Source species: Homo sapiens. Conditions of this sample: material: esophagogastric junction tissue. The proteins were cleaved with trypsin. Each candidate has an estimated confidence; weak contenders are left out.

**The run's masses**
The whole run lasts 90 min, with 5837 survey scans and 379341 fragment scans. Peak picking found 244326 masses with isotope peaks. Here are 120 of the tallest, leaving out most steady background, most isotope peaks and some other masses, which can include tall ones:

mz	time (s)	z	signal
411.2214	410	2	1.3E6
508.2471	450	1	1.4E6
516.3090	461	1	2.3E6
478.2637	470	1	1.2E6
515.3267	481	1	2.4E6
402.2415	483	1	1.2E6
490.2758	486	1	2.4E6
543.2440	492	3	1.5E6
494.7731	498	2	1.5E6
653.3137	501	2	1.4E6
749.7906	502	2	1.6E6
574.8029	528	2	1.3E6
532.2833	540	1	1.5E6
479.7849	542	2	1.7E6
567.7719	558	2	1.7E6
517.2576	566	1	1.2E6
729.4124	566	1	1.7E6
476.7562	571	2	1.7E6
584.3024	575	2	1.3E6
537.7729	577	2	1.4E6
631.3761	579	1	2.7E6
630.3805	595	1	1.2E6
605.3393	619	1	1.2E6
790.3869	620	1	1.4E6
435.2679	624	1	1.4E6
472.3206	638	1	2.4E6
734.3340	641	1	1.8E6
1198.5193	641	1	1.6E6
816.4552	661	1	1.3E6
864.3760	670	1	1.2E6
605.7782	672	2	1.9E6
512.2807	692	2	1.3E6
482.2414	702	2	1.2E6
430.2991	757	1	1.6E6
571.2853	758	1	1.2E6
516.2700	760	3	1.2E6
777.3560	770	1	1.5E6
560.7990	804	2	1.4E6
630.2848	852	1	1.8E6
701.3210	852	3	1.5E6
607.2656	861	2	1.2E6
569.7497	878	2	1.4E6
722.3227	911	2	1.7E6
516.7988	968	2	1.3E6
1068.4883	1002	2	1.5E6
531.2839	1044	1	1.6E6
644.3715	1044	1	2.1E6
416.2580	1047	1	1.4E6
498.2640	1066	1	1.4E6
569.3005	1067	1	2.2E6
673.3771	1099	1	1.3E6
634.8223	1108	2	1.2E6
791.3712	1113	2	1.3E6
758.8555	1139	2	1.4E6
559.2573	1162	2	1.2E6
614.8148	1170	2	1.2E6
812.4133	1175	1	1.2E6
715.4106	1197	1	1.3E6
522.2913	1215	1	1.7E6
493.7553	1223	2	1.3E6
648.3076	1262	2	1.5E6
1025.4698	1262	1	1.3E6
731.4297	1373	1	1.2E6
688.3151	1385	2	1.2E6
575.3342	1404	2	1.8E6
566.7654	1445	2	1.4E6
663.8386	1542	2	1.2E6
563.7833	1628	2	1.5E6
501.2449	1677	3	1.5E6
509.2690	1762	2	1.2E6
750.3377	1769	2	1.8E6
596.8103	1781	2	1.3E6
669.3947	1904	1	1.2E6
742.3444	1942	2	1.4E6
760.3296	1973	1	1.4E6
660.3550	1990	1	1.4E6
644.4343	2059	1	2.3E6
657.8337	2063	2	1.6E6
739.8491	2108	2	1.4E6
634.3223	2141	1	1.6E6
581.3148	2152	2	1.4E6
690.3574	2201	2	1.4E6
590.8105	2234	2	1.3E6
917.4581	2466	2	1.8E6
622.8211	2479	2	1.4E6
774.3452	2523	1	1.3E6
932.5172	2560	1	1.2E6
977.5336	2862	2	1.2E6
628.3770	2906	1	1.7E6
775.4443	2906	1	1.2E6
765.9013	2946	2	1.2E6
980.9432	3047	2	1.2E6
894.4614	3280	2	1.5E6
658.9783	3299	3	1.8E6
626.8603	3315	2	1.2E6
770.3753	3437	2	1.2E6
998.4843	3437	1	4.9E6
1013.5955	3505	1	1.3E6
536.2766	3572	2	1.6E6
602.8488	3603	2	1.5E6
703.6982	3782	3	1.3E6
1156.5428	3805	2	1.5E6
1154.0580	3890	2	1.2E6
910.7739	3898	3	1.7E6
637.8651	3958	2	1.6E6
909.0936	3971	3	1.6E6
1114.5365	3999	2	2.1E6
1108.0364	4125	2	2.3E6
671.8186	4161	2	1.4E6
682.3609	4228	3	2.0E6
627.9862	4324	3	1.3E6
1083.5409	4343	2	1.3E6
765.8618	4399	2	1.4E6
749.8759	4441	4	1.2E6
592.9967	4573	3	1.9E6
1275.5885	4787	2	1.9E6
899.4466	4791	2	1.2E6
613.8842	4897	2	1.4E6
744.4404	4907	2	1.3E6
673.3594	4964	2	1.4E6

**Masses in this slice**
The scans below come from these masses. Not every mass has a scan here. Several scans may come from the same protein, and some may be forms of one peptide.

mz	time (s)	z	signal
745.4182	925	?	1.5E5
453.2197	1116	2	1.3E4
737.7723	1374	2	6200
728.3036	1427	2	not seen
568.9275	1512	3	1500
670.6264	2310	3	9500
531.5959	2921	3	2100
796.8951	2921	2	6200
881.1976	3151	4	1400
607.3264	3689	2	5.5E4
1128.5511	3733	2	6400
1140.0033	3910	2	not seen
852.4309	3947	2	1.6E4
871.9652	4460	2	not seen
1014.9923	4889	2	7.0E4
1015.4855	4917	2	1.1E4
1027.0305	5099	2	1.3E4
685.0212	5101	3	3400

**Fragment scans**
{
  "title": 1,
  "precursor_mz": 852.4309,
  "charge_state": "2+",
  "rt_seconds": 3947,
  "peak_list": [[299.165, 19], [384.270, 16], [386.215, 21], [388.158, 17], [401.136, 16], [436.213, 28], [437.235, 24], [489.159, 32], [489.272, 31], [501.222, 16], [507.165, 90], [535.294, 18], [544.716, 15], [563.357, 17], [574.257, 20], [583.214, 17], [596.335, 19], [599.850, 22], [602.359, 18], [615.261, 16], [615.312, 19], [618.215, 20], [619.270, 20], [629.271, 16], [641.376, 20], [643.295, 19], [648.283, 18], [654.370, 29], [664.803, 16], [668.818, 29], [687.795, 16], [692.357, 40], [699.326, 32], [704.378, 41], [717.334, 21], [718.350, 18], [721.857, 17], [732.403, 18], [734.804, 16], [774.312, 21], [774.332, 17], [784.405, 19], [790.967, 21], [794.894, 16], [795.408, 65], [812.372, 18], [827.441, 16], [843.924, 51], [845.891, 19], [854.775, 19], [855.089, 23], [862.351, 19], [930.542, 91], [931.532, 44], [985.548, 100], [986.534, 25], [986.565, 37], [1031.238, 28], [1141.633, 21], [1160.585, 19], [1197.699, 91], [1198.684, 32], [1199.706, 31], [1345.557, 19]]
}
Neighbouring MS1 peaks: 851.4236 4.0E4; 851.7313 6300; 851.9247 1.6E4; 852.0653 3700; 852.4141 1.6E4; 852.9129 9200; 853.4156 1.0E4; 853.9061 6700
Ion assignments: b4-H2O (489.159); y4 (489.272); b4 (507.165); y5 (602.359); y12-H2O++ (654.370); b7 (774.332); precursor-NH3++ (843.924); y8 (930.542); y11 (1197.699)
Top candidate: MC(cam)SQPAVSQLLSNIR, probability 90%
Source protein: Ubiquitin conjugation factor E4 B (UBE4B, O95155)

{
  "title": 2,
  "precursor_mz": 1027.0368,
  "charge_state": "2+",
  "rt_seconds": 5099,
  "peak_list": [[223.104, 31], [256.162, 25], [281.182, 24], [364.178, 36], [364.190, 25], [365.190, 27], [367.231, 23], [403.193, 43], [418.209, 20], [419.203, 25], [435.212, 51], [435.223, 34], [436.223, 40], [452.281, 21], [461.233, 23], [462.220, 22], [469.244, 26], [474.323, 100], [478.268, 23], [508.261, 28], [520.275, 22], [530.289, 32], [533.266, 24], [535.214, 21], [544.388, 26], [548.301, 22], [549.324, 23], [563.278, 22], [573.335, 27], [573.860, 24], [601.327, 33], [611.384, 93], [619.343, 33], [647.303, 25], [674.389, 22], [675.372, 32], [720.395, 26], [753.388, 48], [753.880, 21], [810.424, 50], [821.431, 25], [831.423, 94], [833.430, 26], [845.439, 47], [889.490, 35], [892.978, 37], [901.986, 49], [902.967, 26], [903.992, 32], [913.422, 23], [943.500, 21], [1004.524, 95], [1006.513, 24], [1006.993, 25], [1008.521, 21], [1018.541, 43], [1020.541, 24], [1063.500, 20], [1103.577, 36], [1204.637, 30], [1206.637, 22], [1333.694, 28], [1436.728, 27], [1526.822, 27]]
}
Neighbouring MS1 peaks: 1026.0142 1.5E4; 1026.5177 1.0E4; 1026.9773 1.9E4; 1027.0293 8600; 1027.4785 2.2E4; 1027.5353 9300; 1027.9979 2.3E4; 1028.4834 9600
Ion assignments: a2 (223.104); int ALA (256.162); b3 (364.190); b4 (435.223); y4 (474.323); b5-H2O (530.289); b5 (548.301); b6-H2O (601.327); y5 (611.384); b6 (619.343); b7 (720.395); y13++ (753.388); b8-H2O (831.423); y15++ (845.439); y7 (889.490); y16-H2O++ (892.978); y16++ (901.986); y8 (1004.524); precursor-NH3++ (1018.541); y9 (1103.577); y10 (1204.637); y11 (1333.694)
Top candidate: SYLALATETVDMFHILTK, probability 99%
Source protein: Ubiquitin conjugation factor E4 B (UBE4B, O95155)

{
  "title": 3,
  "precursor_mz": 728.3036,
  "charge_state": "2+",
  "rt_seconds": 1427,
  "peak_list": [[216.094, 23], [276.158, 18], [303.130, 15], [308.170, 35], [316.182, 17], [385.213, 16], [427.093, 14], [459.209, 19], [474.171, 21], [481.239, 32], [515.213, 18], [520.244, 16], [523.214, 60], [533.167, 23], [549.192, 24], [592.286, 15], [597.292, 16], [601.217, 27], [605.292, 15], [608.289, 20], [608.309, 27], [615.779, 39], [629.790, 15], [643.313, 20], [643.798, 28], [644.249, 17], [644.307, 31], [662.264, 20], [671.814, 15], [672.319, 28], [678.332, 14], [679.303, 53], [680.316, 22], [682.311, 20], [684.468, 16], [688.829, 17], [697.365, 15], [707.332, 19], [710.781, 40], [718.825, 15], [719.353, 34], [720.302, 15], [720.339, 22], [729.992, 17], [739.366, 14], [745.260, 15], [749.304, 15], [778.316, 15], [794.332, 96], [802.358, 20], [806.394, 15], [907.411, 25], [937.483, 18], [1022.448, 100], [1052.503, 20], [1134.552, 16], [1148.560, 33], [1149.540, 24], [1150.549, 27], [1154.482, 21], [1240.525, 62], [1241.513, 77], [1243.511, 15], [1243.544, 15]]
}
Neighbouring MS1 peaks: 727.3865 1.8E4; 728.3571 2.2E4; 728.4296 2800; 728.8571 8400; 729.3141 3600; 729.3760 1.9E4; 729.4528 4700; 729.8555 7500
Ion assignments: b2 (216.094); y2 (276.158); b3 (303.130); y4 (523.214); b5 (549.192); y6 (679.303); y7 (794.332); y8 (907.411); y9 (1022.448); y11 (1240.525)
Top candidate: SQSMDIDGVSC(cam)EK, probability 99%
Source protein: Ubiquitin conjugation factor E4 B (UBE4B, O95155)

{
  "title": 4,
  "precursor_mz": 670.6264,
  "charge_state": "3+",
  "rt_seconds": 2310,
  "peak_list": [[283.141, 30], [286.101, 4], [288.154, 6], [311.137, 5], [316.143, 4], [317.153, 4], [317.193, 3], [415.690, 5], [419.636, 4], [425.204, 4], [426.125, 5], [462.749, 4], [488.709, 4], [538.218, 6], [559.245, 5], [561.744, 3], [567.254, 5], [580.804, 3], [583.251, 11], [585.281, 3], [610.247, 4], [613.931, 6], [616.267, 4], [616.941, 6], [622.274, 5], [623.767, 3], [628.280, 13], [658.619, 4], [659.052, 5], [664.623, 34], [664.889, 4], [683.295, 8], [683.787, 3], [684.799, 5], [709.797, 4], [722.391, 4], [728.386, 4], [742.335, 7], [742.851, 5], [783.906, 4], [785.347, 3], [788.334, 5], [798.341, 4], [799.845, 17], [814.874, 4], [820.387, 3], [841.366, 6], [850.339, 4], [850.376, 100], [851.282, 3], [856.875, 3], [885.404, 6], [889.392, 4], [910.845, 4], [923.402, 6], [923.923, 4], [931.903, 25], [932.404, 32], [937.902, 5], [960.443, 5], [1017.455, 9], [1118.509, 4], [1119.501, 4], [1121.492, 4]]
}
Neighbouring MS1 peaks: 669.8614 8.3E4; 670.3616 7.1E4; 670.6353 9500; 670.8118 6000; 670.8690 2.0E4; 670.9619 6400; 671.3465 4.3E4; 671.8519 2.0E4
Ion assignments: a2 (283.141); b2 (311.137); y3 (425.204); y15+++ (567.254); y11++ (628.280); precursor-H2O+++ (664.623); y5-H2O (683.295); y12-H2O++ (683.787); y13++ (742.335); y6 (788.334); y14++ (799.845); y15-H2O++ (841.366); y15++ (850.376); y7 (889.392); b16-H2O++ (923.402); y16++ (931.903); b16++ (932.404); y8 (960.443); y9 (1017.455); y10 (1118.509); b10 (1121.492)
Top candidate: FYTDVEHTGATSEFYDK, probability 99%
Source protein: Ubiquitin conjugation factor E4 B (UBE4B, O95155)

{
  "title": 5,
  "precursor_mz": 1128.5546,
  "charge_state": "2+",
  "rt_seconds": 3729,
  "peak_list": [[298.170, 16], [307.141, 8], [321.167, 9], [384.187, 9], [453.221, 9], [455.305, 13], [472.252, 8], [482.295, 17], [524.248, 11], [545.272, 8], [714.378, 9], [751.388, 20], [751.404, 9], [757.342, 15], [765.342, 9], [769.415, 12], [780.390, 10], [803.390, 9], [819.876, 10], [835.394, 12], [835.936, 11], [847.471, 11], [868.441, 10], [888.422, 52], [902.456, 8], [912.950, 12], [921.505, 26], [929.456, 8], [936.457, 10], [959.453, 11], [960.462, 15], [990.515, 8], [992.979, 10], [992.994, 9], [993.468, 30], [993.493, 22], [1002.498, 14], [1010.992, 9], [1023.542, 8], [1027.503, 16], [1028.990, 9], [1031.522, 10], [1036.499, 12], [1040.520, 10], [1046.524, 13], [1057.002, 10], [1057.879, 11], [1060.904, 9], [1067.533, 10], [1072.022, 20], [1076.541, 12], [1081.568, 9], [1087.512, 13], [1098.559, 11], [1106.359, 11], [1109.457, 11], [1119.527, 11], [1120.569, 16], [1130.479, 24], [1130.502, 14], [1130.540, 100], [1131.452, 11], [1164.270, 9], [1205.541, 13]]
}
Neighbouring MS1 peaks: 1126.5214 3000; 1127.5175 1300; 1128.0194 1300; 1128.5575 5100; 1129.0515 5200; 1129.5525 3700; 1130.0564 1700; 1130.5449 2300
Ion assignments: b5 (482.295); b8 (751.404); y8 (757.342); b10 (921.505); y10 (959.453); y20++ (992.979); y21-H2O++ (1027.503); b21-H2O++ (1031.522); y21++ (1036.499); b21++ (1040.520); b22-NH3++ (1067.533); y22++ (1072.022); y11 (1087.512)
Top candidate: LASPLPGDGITFQTTADVGHTAS, probability 90%
Source protein: Probable palmitoyltransferase ZDHHC24 (ZDHHC24, Q6UX98)

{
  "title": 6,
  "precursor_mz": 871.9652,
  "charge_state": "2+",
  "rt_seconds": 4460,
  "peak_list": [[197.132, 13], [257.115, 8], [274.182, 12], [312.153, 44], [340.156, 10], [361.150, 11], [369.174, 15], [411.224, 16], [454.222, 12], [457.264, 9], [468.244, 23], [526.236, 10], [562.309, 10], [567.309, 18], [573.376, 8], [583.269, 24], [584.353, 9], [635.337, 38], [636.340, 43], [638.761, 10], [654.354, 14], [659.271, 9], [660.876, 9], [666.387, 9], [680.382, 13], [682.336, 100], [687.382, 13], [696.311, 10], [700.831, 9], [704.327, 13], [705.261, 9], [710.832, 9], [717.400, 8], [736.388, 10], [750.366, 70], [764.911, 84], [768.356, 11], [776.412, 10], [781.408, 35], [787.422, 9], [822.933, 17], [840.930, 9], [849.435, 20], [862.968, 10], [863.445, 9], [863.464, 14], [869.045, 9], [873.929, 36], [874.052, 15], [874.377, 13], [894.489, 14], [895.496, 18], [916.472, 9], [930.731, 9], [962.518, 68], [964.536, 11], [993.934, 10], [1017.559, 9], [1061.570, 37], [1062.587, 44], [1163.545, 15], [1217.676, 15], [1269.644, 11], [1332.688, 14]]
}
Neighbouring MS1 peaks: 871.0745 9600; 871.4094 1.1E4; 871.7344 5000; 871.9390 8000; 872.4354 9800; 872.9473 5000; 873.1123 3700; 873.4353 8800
Ion assignments: b3 (312.153); int PVDG (369.174); b4 (411.224); int PVDGV (468.244); int PVDGVV (567.309); b6 (583.269); y5 (635.337); b7 (682.336); y6 (750.366); y14++ (764.911); b8 (781.408); y7 (849.435); precursor-H2O++ (862.968); precursor-NH3++ (863.445); precursor-H2O++ iso1 (863.464); b9 (894.489); y8 (962.518); y9 (1061.570); y11 (1217.676); y12 (1332.688)
Top candidate: VDPVDGVVLVDPDYLK, probability 99%
Source protein: Beta-arrestin-2 (ARRB2, P32121)

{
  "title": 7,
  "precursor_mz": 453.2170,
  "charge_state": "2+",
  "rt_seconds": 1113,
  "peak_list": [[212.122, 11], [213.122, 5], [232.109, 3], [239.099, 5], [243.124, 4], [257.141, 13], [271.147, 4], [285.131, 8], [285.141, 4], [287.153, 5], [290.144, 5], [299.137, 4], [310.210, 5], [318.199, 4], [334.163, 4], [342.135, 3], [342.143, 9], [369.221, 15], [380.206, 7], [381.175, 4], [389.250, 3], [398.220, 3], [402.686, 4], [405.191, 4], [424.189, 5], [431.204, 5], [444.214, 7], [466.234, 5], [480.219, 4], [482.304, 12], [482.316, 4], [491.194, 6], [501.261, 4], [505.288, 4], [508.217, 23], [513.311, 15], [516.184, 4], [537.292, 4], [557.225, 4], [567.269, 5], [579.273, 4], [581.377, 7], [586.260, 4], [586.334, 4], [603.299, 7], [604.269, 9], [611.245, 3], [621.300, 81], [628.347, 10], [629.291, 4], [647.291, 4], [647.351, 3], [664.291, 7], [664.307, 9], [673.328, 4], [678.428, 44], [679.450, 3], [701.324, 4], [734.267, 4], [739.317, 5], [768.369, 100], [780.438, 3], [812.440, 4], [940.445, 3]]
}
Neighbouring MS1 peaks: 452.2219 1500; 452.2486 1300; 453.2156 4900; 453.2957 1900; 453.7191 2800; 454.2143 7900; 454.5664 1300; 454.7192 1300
Ion assignments: a2 (257.141); b2 (285.131); y2 (290.144); b3-H2O (380.206); b3 (398.220); precursor-H2O++ (444.214); y4-NH3 (491.194); y4 (508.217); y5-NH3 (604.269); y5 (621.300); y6 (768.369)
Top candidate: HFLMSDR, probability 95%
Source protein: Beta-arrestin-2 (ARRB2, P32121)
Probably mixed in: KVPVIPPR (2+), giving y3 (369.221); y4 (482.304); y5 (581.377); y6 (678.428)

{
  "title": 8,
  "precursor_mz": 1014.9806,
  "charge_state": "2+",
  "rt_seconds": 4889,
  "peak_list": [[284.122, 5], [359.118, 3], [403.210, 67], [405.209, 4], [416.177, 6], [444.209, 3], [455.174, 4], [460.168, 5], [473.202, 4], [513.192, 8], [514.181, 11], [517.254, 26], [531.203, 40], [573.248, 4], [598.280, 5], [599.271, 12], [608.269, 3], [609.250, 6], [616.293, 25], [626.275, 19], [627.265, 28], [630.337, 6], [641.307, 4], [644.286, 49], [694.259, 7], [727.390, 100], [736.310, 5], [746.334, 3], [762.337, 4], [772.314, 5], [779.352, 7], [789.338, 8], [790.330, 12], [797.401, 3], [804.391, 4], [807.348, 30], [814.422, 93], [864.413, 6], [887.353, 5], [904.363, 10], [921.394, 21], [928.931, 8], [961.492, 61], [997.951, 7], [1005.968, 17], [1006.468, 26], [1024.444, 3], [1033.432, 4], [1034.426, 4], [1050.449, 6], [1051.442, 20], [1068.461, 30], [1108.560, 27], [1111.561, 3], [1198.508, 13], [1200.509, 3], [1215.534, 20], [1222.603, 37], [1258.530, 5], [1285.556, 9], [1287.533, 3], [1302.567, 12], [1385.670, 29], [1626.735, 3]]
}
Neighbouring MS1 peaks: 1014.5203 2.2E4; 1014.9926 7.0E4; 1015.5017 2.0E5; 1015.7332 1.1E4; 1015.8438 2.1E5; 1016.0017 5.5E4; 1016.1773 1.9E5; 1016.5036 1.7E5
Ion assignments: b3-H2O (284.122); int END (359.118); y3 (403.210); b4 (416.177); int TEND (460.168); b5-H2O (513.192); b5-NH3 (514.181); y4 (517.254); b5 (531.203); a6 (616.293); b6-H2O (626.275); b6-NH3 (627.265); y5 (630.337); b6 (644.286); y6 (727.390); a7 (779.352); b7-H2O (789.338); b7-NH3 (790.330); y7-NH3 (797.401); b7 (807.348); y7 (814.422); y14++ (864.413); b8-NH3 (904.363); b8 (921.394); y15++ (928.931); y8 (961.492); precursor-H2O++ (1005.968); precursor-NH3++ (1006.468); b9-H2O (1050.449); b9-NH3 (1051.442); b9 (1068.461); y9 (1108.560); b10-NH3 (1198.508); b10 (1215.534); y10 (1222.603); b11 (1302.567); y11 (1385.670); b14 (1626.735)
Top candidate: ATENDIYNFFSPLNPMR, probability 99%
Source protein: Heterogeneous nuclear ribonucleoprotein H2 (HNRNPH2, P55795)

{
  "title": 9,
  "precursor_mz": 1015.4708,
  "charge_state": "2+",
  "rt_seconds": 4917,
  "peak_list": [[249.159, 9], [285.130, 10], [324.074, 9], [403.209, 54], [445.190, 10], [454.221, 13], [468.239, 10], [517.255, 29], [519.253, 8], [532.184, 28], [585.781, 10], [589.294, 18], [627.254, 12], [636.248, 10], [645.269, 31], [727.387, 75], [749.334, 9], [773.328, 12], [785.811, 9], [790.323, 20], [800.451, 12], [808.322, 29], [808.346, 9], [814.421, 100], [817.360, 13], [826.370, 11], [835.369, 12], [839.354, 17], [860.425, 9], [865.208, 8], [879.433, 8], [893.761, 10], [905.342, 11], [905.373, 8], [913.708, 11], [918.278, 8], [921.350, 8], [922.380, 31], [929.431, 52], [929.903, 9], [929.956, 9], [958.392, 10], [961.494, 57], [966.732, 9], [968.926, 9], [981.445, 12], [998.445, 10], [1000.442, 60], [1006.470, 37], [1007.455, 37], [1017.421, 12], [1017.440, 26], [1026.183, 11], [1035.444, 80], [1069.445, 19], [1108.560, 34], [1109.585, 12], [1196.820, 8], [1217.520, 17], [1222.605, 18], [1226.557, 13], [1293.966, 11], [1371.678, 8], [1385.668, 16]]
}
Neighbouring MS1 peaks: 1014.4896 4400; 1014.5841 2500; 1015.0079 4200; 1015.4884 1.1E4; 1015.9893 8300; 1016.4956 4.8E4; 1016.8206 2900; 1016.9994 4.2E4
Against scan 8, the neutral mass is about 0.98 Da heavier. The peaks in common include that scan's y3, y4, y6, y7, y8, y9, y10 and y11. Shifted by that mass: scan 8's b5 to 532.184, b6 to 645.269, b7 to 808.346, b8 to 922.380, b9 to 1069.445.
Ion assignments: y3 (403.209); y4 (517.255); b5 (532.184); b6-H2O (627.254); b6 (645.269); y6 (727.387); b7-H2O (790.323); b7 (808.346); y7 (814.421); b8-NH3 (905.342); b8 (922.380); y15++ (929.431); y8 (961.494); precursor-H2O++ (1006.470); b9 (1069.445); y9 (1108.560); y10 (1222.605); y11 (1385.668)
Top candidate: ATEN(deam)DIYNFFSPLNPMR, probability 95%
Source protein: Heterogeneous nuclear ribonucleoprotein H2 (HNRNPH2, P55795)

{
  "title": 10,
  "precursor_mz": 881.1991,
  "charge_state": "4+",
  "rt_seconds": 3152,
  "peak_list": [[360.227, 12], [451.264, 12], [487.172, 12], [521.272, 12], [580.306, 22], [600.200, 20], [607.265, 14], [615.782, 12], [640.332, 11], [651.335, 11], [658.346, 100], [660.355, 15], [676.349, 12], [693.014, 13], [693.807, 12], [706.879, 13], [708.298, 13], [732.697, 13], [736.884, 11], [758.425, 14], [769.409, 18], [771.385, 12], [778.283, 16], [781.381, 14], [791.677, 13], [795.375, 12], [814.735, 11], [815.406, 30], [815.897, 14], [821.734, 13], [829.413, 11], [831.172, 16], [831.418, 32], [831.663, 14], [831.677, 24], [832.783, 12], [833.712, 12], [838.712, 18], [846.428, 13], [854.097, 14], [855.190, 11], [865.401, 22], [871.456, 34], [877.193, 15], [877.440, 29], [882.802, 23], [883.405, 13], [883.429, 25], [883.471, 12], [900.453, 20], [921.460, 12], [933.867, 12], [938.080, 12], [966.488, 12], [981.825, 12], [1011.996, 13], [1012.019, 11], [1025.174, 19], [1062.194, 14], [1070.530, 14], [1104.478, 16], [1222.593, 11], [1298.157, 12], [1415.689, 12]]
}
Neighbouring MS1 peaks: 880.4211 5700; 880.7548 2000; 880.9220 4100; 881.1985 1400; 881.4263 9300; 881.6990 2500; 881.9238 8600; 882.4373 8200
Ion assignments: b4 (451.264); b5 (580.306); b6 (651.335); b19+++ (732.697); y8-NH3 (883.429); y8 (900.453); y17-H2O++ (921.460); b9 (966.488); y18++ (1011.996); b27+++ (1025.174); y28+++ (1062.194)
Top candidate: SLHLEASLDKELYYHGEPLNVNVHVTNNSTK, probability 90%
Source protein: Beta-arrestin-2 (ARRB2, P32121)

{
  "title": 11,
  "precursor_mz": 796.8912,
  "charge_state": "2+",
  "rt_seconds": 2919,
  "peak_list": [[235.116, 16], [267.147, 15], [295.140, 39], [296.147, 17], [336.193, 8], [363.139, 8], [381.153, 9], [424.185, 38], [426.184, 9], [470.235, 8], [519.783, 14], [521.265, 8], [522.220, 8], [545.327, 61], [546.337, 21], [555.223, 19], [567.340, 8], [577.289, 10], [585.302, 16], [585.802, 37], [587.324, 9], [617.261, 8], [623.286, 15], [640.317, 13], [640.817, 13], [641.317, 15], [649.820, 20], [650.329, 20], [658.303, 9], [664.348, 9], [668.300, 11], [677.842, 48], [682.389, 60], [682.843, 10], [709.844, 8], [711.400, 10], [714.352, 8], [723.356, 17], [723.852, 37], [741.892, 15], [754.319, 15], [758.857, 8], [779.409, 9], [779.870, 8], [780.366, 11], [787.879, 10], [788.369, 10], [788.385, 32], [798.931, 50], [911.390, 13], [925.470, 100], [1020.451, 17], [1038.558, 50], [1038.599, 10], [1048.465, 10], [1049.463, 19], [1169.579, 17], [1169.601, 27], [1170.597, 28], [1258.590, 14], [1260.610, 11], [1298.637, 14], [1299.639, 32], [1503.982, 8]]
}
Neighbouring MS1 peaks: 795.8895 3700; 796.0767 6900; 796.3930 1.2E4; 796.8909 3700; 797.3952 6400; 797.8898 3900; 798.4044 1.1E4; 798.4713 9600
Ion assignments: int HP (235.116); a2 (267.147); b2 (295.140); int ENH-H2O (363.139); int ENH (381.153); b3 (424.185); y9++ (519.783); y5 (545.327); b4 (555.223); y10++ (585.302); a5 (640.317); y11-H2O++ (640.817); y11-NH3++ (641.317); y11++ (649.820); b5 (668.300); y6 (682.389); y12-H2O++ (714.352); y12++ (723.356); b12++ (723.852); y7-NH3 (779.409); precursor-H2O++ (787.879); precursor-NH3++ (788.385); b7 (911.390); y8 (925.470); a8 (1020.451); y9 (1038.558); b8 (1048.465); y10 (1169.601); y10 iso1 (1170.597); b10 (1258.590); y11 (1298.637)
Top candidate: FFEMIENHPLSTK, probability 99%
Source protein: Ubiquitin conjugation factor E4 B (UBE4B, O95155)

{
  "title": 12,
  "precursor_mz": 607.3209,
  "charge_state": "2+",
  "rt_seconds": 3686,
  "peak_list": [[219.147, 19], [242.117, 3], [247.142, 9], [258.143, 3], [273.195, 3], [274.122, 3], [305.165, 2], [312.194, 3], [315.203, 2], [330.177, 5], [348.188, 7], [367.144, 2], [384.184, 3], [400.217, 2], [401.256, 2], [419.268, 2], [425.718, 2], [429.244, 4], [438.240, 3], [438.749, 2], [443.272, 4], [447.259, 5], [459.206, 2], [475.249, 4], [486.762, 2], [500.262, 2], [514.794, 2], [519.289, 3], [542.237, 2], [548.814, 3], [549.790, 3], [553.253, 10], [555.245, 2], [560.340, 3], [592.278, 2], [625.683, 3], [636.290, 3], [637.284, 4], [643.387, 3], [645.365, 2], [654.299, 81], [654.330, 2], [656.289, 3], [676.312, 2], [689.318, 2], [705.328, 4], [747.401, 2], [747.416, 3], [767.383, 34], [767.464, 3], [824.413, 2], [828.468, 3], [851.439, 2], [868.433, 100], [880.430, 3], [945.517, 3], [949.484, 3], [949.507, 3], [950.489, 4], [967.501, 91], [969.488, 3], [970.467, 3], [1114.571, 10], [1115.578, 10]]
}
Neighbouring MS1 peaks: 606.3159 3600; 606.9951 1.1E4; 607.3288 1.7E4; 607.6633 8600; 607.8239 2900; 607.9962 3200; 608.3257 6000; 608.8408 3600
Ion assignments: a2 (219.147); b2 (247.142); y2-NH3 (305.165); int FVT-H2O (330.177); int FVT (348.188); y7-H2O++ (425.718); b4-H2O (429.244); b4 (447.259); y8-H2O++ (475.249); y4 (553.253); b5 (560.340); y5-H2O (636.290); y5-NH3 (637.284); b6-H2O (643.387); y5 (654.299); y6 (767.383); y7 (868.433); y8-H2O (949.484); y8-NH3 (950.489); y8 (967.501); y9 (1114.571); y9 iso1 (1115.578)
Top candidate: VFVTLTC(cam)AFR, probability 99%
Source protein: Beta-arrestin-2 (ARRB2, P32121)

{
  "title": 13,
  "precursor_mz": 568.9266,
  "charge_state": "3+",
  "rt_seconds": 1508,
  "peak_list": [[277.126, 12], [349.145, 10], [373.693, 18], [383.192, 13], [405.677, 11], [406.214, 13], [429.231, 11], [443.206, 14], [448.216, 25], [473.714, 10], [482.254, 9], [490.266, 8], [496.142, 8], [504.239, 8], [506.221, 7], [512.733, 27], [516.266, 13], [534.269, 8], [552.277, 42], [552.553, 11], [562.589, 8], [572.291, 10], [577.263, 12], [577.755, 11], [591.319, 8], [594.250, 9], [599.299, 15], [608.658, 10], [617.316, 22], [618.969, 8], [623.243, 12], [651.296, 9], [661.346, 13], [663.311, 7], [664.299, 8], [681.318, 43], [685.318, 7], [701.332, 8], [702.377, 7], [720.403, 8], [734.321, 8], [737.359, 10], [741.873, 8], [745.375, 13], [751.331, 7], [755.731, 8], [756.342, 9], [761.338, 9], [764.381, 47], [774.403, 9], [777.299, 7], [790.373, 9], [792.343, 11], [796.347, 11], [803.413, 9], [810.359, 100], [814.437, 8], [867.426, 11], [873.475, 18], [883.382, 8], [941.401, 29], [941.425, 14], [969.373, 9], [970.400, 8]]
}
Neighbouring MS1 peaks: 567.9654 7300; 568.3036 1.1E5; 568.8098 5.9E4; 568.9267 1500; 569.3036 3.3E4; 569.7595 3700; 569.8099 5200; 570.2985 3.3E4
Ion assignments: b7-H2O++ (373.693); b8++ (448.216); b9++ (512.733); b5 (516.266); y5-H2O (534.269); y5 (552.277); b10++ (577.263); b6-H2O (599.299); b6 (617.316); y6-H2O (663.311); y6-NH3 (664.299); y6 (681.318); b13++ (751.331); b7 (764.381); y7-H2O (792.343); y14++ (796.347); y7 (810.359); y8 (941.401)
Top candidate: IAHHGTFMEEFNSGK, probability 99%
Source protein: Ubiquitin conjugation factor E4 B (UBE4B, O95155)

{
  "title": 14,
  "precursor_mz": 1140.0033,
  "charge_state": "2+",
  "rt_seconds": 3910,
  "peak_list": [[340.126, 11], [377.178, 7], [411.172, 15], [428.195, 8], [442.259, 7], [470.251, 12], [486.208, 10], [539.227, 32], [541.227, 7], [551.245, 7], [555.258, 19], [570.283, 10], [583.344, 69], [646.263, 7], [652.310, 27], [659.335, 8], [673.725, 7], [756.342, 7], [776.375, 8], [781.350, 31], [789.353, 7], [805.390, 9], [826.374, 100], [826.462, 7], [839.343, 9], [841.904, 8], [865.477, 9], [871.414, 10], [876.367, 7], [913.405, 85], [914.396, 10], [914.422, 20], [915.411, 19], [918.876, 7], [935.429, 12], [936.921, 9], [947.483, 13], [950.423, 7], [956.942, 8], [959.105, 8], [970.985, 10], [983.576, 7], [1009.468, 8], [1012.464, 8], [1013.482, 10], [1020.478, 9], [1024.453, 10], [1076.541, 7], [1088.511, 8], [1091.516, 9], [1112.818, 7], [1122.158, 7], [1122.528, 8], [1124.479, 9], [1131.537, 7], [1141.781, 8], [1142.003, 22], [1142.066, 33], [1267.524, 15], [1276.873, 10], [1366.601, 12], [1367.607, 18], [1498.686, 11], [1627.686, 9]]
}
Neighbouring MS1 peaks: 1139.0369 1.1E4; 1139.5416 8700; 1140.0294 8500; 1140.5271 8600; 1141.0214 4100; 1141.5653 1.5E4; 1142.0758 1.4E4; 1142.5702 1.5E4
Ion assignments: b4 (411.172); b5 (539.227); y4 (555.258); b6 (652.310); b7 (781.350); y7 (826.374); y8 (913.405); y10-H2O (1122.528); b11 (1267.524); b12 (1366.601); b12 iso1 (1367.607); y14 (1627.686)
Top candidate: C(pyrocam)PVAQLEQDDQVSPSSTFC(cam)K, probability 70%
Source protein: Beta-arrestin-2 (ARRB2, P32121), if the peptide is right

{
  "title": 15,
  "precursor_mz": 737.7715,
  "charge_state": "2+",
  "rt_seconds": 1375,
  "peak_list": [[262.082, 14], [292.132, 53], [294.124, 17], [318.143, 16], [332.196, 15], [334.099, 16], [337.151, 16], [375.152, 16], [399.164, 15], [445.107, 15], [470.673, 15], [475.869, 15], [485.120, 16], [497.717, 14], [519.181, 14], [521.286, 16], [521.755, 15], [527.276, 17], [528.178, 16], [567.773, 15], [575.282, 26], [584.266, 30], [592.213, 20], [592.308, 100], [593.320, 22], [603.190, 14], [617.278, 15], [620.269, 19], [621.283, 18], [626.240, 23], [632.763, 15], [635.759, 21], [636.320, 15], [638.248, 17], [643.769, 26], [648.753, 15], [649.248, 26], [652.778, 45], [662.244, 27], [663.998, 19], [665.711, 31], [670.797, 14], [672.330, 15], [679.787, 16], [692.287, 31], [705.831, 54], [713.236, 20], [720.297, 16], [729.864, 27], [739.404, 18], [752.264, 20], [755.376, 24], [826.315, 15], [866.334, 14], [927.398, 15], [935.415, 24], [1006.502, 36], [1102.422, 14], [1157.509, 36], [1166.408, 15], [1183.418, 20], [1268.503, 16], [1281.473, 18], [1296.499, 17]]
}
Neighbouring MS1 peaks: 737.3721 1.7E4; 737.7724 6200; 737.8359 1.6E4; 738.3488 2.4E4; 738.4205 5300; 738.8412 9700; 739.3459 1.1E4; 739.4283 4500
Ion assignments: y2 (292.132); b8++ (470.673); b9-H2O++ (519.181); b9++ (528.178); b10++ (592.213); b11++ (648.753); b6 (662.244); b10 (1183.418); a11 (1268.503); b11 (1296.499)
Top candidate: GMKDDDYDDQLC(cam), probability 90%
Source protein: Beta-arrestin-2 (ARRB2, P32121)

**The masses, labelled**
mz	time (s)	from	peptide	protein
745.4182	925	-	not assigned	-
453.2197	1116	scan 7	HFLMSDR	ARRB2
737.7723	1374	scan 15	GMKDDDYDDQLC(cam)	ARRB2
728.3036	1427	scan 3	SQSMDIDGVSC(cam)EK	UBE4B
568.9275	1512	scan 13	IAHHGTFMEEFNSGK	UBE4B
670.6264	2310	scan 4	FYTDVEHTGATSEFYDK	UBE4B
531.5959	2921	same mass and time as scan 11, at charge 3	FFEMIENHPLSTK	UBE4B
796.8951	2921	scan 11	FFEMIENHPLSTK	UBE4B
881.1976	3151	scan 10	SLHLEASLDKELYYHGEPLNVNVHVTNNSTK	ARRB2
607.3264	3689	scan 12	VFVTLTC(cam)AFR	ARRB2
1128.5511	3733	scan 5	LASPLPGDGITFQTTADVGHTAS	ZDHHC24
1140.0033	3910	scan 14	C(pyrocam)PVAQLEQDDQVSPSSTFC(cam)K (uncertain)	ARRB2, if the peptide is right
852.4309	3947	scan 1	MC(cam)SQPAVSQLLSNIR	UBE4B
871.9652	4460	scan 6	VDPVDGVVLVDPDYLK	ARRB2
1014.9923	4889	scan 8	ATENDIYNFFSPLNPMR	HNRNPH2
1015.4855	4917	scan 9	ATEN(deam)DIYNFFSPLNPMR	HNRNPH2
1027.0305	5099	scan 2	SYLALATETVDMFHILTK	UBE4B
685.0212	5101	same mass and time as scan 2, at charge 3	SYLALATETVDMFHILTK	UBE4B

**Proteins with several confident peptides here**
- Scans 1, 2, 3, 4, 11 and 13: 6 peptides of Ubiquitin conjugation factor E4 B (UBE4B, O95155). These scans cover residues 103-115, 447-461, 952-964, 973-989, 1007-1021 and 1085-1102 of its 1302 residues.
- Scans 6, 7, 10, 12 and 15: 5 peptides of Beta-arrestin-2 (ARRB2, P32121). These scans cover residues 35-50, 54-63, 190-227 and 398-409 of its 409 residues. Scan 14 may belong here too.